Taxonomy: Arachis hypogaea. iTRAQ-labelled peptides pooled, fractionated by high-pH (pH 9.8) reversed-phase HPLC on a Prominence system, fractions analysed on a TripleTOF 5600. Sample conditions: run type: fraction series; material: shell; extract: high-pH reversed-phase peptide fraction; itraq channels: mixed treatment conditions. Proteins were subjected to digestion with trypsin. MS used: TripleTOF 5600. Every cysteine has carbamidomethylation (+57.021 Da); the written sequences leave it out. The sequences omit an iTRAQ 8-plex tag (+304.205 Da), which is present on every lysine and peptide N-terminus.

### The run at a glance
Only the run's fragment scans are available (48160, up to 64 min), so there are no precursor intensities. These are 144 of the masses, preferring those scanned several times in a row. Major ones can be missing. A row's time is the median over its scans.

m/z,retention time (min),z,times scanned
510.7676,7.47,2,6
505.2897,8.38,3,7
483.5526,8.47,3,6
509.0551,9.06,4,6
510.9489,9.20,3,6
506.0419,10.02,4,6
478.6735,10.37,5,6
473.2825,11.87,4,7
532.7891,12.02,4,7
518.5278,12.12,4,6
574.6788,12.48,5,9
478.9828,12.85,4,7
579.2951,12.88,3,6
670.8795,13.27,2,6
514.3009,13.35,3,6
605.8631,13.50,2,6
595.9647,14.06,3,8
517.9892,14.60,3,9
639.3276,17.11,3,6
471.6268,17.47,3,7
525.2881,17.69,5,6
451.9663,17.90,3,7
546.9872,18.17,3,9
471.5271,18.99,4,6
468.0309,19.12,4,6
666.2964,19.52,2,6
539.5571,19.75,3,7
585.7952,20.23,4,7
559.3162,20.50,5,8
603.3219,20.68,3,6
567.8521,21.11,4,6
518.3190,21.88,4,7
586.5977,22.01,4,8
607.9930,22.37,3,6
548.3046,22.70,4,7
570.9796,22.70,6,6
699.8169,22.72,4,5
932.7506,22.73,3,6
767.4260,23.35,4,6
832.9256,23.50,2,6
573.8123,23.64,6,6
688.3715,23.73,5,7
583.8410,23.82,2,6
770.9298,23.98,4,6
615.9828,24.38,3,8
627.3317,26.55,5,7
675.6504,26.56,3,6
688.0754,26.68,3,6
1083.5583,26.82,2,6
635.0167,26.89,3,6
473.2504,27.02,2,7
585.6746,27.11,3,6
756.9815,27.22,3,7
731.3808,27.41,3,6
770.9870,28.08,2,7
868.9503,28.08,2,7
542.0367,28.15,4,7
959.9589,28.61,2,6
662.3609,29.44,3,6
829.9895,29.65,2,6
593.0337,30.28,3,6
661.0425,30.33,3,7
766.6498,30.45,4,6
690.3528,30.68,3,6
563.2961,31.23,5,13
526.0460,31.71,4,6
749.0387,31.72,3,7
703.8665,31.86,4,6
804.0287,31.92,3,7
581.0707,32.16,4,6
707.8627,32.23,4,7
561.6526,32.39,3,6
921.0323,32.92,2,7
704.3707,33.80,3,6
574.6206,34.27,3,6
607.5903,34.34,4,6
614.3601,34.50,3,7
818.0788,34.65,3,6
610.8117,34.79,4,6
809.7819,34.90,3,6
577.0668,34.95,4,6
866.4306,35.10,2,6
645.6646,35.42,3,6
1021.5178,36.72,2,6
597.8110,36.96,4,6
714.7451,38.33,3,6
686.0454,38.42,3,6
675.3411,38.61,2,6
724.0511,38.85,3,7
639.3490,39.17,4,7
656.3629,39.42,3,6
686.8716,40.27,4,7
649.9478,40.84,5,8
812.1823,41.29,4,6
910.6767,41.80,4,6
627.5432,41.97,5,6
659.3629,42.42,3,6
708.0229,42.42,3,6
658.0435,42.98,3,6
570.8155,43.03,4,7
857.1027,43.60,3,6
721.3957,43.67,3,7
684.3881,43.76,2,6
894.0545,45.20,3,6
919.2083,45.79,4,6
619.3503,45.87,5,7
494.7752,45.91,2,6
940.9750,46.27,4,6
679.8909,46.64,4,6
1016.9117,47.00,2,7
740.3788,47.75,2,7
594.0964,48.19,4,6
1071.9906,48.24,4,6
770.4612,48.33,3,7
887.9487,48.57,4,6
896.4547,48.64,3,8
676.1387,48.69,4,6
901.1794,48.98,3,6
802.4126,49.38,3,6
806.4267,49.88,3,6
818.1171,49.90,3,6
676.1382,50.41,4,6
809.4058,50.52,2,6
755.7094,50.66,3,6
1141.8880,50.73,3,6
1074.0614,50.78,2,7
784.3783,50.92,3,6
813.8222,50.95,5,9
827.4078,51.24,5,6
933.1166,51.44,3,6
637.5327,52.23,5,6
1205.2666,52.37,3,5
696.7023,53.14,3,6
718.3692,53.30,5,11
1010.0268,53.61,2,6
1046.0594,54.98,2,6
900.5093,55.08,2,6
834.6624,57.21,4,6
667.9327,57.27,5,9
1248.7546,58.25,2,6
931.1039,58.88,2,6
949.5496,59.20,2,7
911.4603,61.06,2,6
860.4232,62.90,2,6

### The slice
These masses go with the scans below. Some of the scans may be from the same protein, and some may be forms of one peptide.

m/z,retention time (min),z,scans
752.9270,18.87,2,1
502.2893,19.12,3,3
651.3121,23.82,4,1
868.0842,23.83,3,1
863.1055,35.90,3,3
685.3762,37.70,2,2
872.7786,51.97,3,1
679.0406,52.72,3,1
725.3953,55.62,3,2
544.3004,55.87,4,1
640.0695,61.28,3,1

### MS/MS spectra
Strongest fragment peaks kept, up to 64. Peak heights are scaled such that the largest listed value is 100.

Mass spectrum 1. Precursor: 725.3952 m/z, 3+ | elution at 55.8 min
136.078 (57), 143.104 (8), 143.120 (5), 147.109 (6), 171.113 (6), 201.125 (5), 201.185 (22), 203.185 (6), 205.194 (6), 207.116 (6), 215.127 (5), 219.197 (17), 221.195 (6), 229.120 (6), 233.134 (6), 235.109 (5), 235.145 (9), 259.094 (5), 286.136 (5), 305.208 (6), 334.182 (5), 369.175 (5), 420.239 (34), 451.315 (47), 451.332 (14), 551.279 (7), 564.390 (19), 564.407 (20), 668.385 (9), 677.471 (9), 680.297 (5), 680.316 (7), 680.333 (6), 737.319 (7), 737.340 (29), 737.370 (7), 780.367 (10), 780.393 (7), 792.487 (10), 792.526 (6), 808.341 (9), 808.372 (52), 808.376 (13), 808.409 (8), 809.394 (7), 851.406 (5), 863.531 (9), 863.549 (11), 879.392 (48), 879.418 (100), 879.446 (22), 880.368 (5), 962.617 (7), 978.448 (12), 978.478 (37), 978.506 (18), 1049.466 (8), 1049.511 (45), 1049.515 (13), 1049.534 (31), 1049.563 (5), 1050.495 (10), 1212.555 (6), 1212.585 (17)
Interpretation: DMEGAAVAYVADLLK
Certainty: 99%
From: Nucleoside phosphorylase domain-containing protein (Ahy_A08g038018, A0A445BSI7)
Assignments: 136.078 = imm(Y); 171.113 = internal-AV; 201.125 = internal-DL-CO; 229.120 = internal-DL; 235.109 = internal-AY; 420.239 = b1+; 451.315 = y1+; 551.279 = b2+; 564.407 = y2+; 680.316 = b3+; 737.340 = b4+; 792.526 = y4+; 808.376 = b5+; 863.549 = y5+; 879.418 = b6+; 962.617 = y6+; 978.478 = b7+; 1049.515 = b8+; 1212.585 = b9+

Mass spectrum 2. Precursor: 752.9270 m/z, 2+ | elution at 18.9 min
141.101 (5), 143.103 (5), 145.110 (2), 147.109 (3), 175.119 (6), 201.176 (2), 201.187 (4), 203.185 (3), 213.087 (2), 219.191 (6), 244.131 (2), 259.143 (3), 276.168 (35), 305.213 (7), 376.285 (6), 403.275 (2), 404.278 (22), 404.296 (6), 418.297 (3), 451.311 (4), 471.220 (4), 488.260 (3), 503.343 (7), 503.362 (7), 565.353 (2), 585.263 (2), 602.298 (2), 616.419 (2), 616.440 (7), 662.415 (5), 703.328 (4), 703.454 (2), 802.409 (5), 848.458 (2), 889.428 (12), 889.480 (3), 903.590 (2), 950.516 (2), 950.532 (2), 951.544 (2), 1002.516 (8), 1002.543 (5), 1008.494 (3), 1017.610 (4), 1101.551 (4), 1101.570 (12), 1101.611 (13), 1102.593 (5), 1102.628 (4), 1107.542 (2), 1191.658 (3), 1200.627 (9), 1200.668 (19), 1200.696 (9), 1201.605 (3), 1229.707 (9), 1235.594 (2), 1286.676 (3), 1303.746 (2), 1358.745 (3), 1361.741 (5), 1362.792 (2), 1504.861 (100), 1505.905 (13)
Interpretation: VVLSVTNPDTR
Certainty: 99%
From: ERBB-3 BINDING PROTEIN 1 (Ahy_B04g071034, A0A444ZJQ9)
Assignments: 175.119 = y1+; 259.143 = y2-NH3+; 276.168 = y2+; 305.213 = whole tag; 376.285 = a1+; 404.278 = b1+; 471.220 = y4-NH3+; 503.343 = b2+; 585.263 = y5-NH3+; 602.298 = y5+; 616.440 = b3+; 703.328 = y6+; 703.454 = b4+; 802.409 = y7+; 889.428 = y8+; 903.590 = b6+; 1002.516 = y9+; 1017.610 = b7+; 1101.570 = y10+; 1229.707 = b9+; 1504.861 = precursor+

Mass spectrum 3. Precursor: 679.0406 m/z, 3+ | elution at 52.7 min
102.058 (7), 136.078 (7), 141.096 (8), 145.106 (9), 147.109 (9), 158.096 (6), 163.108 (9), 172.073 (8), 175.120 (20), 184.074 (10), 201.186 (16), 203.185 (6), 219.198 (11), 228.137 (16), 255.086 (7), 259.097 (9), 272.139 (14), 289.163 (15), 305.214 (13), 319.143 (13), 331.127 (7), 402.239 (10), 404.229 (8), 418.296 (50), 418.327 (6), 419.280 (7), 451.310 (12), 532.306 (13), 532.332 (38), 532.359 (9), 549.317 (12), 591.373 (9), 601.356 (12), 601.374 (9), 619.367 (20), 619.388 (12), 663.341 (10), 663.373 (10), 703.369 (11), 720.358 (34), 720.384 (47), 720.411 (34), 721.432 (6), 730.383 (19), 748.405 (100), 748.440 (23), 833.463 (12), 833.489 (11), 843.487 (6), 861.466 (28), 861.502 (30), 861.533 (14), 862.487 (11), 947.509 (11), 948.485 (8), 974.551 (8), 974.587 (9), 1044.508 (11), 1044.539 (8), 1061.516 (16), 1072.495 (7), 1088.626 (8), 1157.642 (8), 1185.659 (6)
Interpretation: LNSELLNNLGNFINR
Certainty: 99%
From: methionine--tRNA ligase (Ahy_A03g016141, A0A445E2D4)
Assignments: 172.073 = internal-GN; 175.120 = y1+; 272.139 = y2-NH3+; 289.163 = y2+; 305.214 = whole tag; 319.143 = internal-GNF; 331.127 = internal-NSE; 402.239 = y3+; 418.296 = b1+; 532.332 = b2+; 549.317 = y4+; 591.373 = a3+; 601.356 = b3-H2O+; 619.367 = b3+; 720.384 = y6+; 748.405 = b4+; 833.463 = y7+; 843.487 = b5-H2O+; 861.502 = b5+; 947.509 = y8+; 974.587 = b6+; 1044.508 = y9-NH3+; 1088.626 = b7+; 1185.659 = b8-NH3+

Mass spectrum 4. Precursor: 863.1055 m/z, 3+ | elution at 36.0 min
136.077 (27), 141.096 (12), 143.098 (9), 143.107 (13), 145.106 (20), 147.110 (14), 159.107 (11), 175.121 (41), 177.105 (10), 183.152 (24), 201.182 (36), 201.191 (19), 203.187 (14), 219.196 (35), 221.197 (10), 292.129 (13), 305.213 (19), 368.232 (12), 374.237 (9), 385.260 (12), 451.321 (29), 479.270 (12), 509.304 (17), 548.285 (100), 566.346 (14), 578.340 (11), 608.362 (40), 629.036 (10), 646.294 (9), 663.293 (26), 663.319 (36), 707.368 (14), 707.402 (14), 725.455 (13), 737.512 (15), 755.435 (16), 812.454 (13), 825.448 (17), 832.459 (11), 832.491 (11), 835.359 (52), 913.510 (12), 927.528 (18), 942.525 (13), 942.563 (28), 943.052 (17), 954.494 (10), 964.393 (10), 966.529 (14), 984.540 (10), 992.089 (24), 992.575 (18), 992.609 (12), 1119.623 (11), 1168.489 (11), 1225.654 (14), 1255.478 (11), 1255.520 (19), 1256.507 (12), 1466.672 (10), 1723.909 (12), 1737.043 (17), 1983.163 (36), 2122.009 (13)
Interpretation: GFVFGTATSAYQVEGMADK
Certainty: 99%
From: Beta-glucosidase (Ahy_B05g075276, A0A444Z0X0)
Assignments: 136.077 = imm(Y); 305.213 = whole tag; 451.321 = y1+; 509.304 = b2+; 566.346 = y2+; 608.362 = b3+; 755.435 = b4+; 812.454 = b5+; 825.448 = y5+; 913.510 = b6+; 954.494 = y6+; 966.529 = b7-H2O+; 984.540 = b7+; 1225.654 = b10-H2O+

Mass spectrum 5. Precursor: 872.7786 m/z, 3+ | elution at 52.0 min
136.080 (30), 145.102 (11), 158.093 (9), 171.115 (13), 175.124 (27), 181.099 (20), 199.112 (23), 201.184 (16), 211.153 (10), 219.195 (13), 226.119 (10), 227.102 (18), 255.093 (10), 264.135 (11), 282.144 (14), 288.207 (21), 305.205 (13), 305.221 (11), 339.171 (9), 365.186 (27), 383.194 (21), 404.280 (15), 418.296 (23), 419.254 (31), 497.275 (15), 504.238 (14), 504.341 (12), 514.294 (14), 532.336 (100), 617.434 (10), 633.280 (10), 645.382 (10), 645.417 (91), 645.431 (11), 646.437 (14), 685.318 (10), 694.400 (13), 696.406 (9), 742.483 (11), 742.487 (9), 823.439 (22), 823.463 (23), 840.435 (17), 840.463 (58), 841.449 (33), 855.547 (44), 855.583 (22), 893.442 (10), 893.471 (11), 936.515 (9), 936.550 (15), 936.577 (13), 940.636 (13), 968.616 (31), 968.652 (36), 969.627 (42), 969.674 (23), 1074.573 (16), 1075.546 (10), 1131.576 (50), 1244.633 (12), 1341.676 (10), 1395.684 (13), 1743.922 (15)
Interpretation: NLYQLPTSPEYLFIEEAER
Certainty: 90%
From: Uncharacterized protein (Ahy_B08g094354, A0A444Y8L3)
Assignments: 158.093 = y1-NH3+; 419.254 = b1+; 504.238 = y4+; 504.341 = a2+; 532.336 = b2+; 633.280 = y5+; 823.463 = b4+; 893.442 = y7+; 936.550 = b5+; 1395.684 = y11+

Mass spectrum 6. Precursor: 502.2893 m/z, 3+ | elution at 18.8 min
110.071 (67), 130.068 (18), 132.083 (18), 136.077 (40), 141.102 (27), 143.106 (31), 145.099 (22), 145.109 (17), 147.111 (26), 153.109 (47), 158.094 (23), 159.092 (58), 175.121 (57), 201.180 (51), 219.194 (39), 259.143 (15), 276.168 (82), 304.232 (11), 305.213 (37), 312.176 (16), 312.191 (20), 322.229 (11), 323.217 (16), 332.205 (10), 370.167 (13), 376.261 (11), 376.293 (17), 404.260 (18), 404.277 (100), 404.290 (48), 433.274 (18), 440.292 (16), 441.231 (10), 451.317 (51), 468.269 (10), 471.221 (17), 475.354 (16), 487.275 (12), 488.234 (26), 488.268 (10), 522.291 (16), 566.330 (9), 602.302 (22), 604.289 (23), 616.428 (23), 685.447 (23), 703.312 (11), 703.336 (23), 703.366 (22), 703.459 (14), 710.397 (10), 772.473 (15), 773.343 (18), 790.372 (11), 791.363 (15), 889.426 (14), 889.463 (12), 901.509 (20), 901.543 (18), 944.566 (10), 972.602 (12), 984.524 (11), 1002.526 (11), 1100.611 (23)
The same neutral mass as scan 2, at another charge and at about the same time. Recurring here: scan 2's b1+, b3+, b4+, y1+, y2+, y6+, y8+ and y9+.
Interpretation: VVLSVTNPDTR
Certainty: 99%
From: ERBB-3 BINDING PROTEIN 1 (Ahy_B04g071034, A0A444ZJQ9)
Assignments: 158.094 = y1-NH3+; 175.121 = y1+; 259.143 = y2-NH3+; 276.168 = y2+; 305.213 = whole tag; 376.293 = a1+; 404.277 = b1+; 471.221 = y4-NH3+; 475.354 = a2+; 488.234 = y4+; 616.428 = b3+; 685.447 = b4-H2O+; 703.336 = y6+; 703.459 = b4+; 889.426 = y8+; 984.524 = y9-H2O+; 1002.526 = y9+

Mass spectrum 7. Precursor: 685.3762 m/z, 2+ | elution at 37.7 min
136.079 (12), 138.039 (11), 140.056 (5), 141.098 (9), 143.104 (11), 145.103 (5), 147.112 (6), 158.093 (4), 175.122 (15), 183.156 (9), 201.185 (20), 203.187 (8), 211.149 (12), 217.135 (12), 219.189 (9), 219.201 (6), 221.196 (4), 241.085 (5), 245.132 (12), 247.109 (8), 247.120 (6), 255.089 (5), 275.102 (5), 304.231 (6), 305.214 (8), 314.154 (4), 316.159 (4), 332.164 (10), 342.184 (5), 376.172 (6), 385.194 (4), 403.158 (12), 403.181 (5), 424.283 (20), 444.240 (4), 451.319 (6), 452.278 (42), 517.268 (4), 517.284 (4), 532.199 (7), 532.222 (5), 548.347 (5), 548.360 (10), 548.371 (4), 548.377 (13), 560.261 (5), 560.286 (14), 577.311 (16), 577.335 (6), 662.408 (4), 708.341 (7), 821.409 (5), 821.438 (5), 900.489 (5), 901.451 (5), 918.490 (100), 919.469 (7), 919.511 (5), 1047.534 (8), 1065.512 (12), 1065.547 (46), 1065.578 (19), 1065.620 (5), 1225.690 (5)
Interpretation: FPIMPFSAR
Certainty: 99%
From: ERBB-3 BINDING PROTEIN 1 (Ahy_B04g071034, A0A444ZJQ9)
Assignments: 158.093 = y1-NH3+; 175.122 = y1+; 305.214 = whole tag; 316.159 = y3-NH3+; 332.164 = internal-PFS; 342.184 = internal-PIM; 376.172 = internal-MPF; 424.283 = a1+; 452.278 = b1+; 560.286 = y5-NH3+; 577.311 = y5+; 662.408 = b3+; 708.341 = y6+; 821.438 = y7+; 900.489 = y8-H2O+; 901.451 = y8-NH3+; 918.490 = y8+

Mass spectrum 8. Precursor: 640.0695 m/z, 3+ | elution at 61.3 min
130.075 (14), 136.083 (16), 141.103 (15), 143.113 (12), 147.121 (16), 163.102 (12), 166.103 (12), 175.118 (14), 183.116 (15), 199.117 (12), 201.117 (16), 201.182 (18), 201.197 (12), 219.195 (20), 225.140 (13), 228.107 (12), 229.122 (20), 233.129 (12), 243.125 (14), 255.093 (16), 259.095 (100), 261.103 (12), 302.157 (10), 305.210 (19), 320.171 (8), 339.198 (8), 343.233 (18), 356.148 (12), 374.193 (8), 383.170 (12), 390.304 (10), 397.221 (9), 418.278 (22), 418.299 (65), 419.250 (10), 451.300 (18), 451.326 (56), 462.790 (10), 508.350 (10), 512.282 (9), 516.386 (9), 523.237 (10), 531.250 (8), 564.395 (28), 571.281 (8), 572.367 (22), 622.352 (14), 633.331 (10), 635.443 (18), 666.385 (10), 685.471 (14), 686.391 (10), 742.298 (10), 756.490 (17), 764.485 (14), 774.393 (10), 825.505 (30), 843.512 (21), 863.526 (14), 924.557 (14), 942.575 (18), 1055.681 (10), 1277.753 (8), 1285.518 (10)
Interpretation: LPGLASVIVEALK
Certainty: 99%
From: Calmodulin-binding protein (Ahy_B03g066129, A0A445A3H0)
Assignments: 390.304 = a1+; 418.299 = b1+; 451.326 = y1+; 564.395 = y2+; 572.367 = b3+; 635.443 = y3+; 756.490 = b5+; 764.485 = y4+; 825.505 = b6-H2O+; 843.512 = b6+; 942.575 = b7+; 1055.681 = b8+

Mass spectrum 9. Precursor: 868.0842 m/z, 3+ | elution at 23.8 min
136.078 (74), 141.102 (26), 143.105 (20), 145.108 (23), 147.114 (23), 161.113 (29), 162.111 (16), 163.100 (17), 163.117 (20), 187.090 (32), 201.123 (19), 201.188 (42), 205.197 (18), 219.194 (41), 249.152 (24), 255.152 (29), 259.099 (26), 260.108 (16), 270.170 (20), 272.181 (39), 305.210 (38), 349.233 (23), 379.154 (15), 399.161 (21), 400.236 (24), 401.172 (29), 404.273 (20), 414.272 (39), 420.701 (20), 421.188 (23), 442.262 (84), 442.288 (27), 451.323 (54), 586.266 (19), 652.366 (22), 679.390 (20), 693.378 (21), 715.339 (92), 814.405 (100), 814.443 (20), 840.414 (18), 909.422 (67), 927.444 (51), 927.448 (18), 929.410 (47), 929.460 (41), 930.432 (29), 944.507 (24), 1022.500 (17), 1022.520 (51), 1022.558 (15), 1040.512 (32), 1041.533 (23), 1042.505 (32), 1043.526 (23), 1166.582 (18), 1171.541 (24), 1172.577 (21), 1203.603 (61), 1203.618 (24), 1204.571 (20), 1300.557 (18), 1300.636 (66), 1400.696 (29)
Interpretation: HPDADSLYVEEIDVGEEQPR
Certainty: 99%
From: methionine--tRNA ligase (Ahy_A03g016141, A0A445E2D4)
Assignments: 136.078 = imm(Y); 270.170 = b2++; 400.236 = y3+; 414.272 = a1+; 715.339 = y6+; 814.405 = y7+; 840.414 = b5+; 909.422 = b6-H2O+; 927.448 = b6+; 930.432 = y16-H2O++; 1022.520 = b7-H2O+; 1040.512 = b7+; 1042.505 = y9+; 1171.541 = y10+; 1203.603 = b8+

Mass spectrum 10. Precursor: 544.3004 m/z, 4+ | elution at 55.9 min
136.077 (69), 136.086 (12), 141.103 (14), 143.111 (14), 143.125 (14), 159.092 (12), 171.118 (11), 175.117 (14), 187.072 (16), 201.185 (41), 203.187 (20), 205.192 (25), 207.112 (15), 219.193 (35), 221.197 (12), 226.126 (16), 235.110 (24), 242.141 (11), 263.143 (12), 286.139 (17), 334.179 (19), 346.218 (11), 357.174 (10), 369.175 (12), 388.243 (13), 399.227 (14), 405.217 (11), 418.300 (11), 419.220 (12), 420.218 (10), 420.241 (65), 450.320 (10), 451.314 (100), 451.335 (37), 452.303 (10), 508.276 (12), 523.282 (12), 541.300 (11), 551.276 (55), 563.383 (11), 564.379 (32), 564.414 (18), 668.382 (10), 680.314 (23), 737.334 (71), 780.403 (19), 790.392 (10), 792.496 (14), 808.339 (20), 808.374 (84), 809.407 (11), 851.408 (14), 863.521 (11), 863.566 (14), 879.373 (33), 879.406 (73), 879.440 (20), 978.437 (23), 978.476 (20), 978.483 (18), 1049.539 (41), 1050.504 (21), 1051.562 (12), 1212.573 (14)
Same neutral mass as scan 1, in a different charge state and at about the same time. Recurring here: scan 1's b3+, b4+, b5+, b6+, b7+, b9+, y1+ and y5+.
Interpretation: DMEGAAVAYVADLLK
Certainty: 99%
From: Nucleoside phosphorylase domain-containing protein (Ahy_A08g038018, A0A445BSI7)
Assignments: 136.077 = imm(Y); 187.072 = internal-EG; 286.139 = internal-VAD; 388.243 = y4-NH3++; 420.241 = b1+; 451.314 = y1+; 523.282 = a2+; 551.276 = b2+; 680.314 = b3+; 737.334 = b4+; 792.496 = y4+; 808.374 = b5+; 863.566 = y5+; 879.406 = b6+; 978.483 = b7+; 1049.539 = b8+; 1212.573 = b9+

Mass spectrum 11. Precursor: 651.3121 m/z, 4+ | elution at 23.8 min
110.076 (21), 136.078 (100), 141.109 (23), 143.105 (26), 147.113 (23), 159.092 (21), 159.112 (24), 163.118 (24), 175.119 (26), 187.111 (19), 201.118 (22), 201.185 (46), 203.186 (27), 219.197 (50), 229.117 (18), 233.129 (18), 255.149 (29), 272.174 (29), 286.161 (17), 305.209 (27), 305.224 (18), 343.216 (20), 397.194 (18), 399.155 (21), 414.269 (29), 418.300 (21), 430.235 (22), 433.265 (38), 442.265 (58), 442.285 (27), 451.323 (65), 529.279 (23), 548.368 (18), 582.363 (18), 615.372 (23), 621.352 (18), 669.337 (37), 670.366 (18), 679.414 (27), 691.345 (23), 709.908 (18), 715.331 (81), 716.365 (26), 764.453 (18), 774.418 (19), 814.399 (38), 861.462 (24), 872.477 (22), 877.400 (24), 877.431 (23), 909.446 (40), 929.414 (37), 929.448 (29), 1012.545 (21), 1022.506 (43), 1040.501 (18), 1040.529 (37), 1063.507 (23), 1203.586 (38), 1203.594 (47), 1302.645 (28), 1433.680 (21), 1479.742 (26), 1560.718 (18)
The same neutral mass as scan 9, in a different charge state and at about the same time. Recurring here: scan 9's b7+, b8+, y6+ and y7+.
Interpretation: HPDADSLYVEEIDVGEEQPR
Certainty: 99%
From: methionine--tRNA ligase (Ahy_A03g016141, A0A445E2D4)
Assignments: 136.078 = imm(Y); 175.119 = y1+; 255.149 = y2-NH3+; 272.174 = y2+; 414.269 = a1+; 442.265 = b1+; 529.279 = y4+; 691.345 = y12-H2O++; 715.331 = y6+; 716.365 = b10++; 814.399 = y7+; 909.446 = b6-H2O+; 929.448 = y8+; 1022.506 = b7-H2O+; 1040.529 = b7+; 1203.594 = b8+; 1302.645 = b9+; 1560.718 = b11+

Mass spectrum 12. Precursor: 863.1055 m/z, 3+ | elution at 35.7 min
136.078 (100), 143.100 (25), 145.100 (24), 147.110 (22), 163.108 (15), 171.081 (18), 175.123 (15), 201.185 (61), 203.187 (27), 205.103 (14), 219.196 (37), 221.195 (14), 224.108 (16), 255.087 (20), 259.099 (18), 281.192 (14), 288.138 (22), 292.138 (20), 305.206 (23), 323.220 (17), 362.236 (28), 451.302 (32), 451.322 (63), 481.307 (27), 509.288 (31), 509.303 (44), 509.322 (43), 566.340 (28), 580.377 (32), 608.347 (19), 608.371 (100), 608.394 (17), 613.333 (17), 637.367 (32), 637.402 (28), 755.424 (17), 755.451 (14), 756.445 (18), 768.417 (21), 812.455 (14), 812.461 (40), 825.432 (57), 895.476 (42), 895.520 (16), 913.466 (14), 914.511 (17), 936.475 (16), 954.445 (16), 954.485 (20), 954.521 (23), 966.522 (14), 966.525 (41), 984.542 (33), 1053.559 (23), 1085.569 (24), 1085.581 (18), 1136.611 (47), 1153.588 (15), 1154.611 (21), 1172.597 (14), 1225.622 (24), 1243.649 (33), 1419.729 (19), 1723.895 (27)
The same precursor as scan 4 and at about the same time. The peaks in common include that scan's b3+, b4+, b5+, b7+, y1+, y2+, y5+ and y6+.
Interpretation: GFVFGTATSAYQVEGMADK
Certainty: 99%
From: Beta-glucosidase (Ahy_B05g075276, A0A444Z0X0)
Assignments: 136.078 = imm(Y); 362.236 = b1+; 451.322 = y1+; 481.307 = a2+; 509.303 = b2+; 566.340 = y2+; 580.377 = a3+; 608.371 = b3+; 755.451 = b4+; 768.417 = y4+; 812.461 = b5+; 825.432 = y5+; 936.475 = y6-H2O+; 954.485 = y6+; 966.525 = b7-H2O+; 984.542 = b7+; 1053.559 = y7+; 1085.581 = b8+; 1154.611 = b9-H2O+; 1243.649 = b10+

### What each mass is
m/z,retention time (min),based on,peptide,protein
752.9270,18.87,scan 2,VVLSVTNPDTR,ERBB-3 BINDING PROTEIN 1 (A0A444ZJQ9)
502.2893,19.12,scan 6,VVLSVTNPDTR,ERBB-3 BINDING PROTEIN 1 (A0A444ZJQ9)
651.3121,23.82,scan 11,HPDADSLYVEEIDVGEEQPR,methionine--tRNA ligase (A0A445E2D4)
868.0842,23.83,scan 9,HPDADSLYVEEIDVGEEQPR,methionine--tRNA ligase (A0A445E2D4)
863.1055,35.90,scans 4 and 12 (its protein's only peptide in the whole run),GFVFGTATSAYQVEGMADK,Beta-glucosidase (A0A444Z0X0) (rests on one peptide)
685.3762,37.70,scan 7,FPIMPFSAR,ERBB-3 BINDING PROTEIN 1 (A0A444ZJQ9)
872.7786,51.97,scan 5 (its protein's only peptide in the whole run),NLYQLPTSPEYLFIEEAER,Uncharacterized protein (A0A444Y8L3) (rests on one peptide)
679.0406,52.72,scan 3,LNSELLNNLGNFINR,methionine--tRNA ligase (A0A445E2D4)
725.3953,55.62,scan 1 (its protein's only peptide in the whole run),DMEGAAVAYVADLLK,Nucleoside phosphorylase domain-containing protein (A0A445BSI7) (rests on one peptide)
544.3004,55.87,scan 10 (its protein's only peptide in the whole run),DMEGAAVAYVADLLK,Nucleoside phosphorylase domain-containing protein (A0A445BSI7) (rests on one peptide)
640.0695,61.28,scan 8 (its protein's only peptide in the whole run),LPGLASVIVEALK,Calmodulin-binding protein (A0A445A3H0) (rests on one peptide)

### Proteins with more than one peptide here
- Scans 2, 6 and 7: 2 peptides of ERBB-3 BINDING PROTEIN 1 (Ahy_B04g071034, A0A444ZJQ9). These scans cover residues 198-208 and 270-278 of its 391 residues.
- Scans 3, 9 and 11: 2 peptides of methionine--tRNA ligase (Ahy_A03g016141, A0A445E2D4). These scans cover residues 455-469 and 764-783 of its 2009 residues.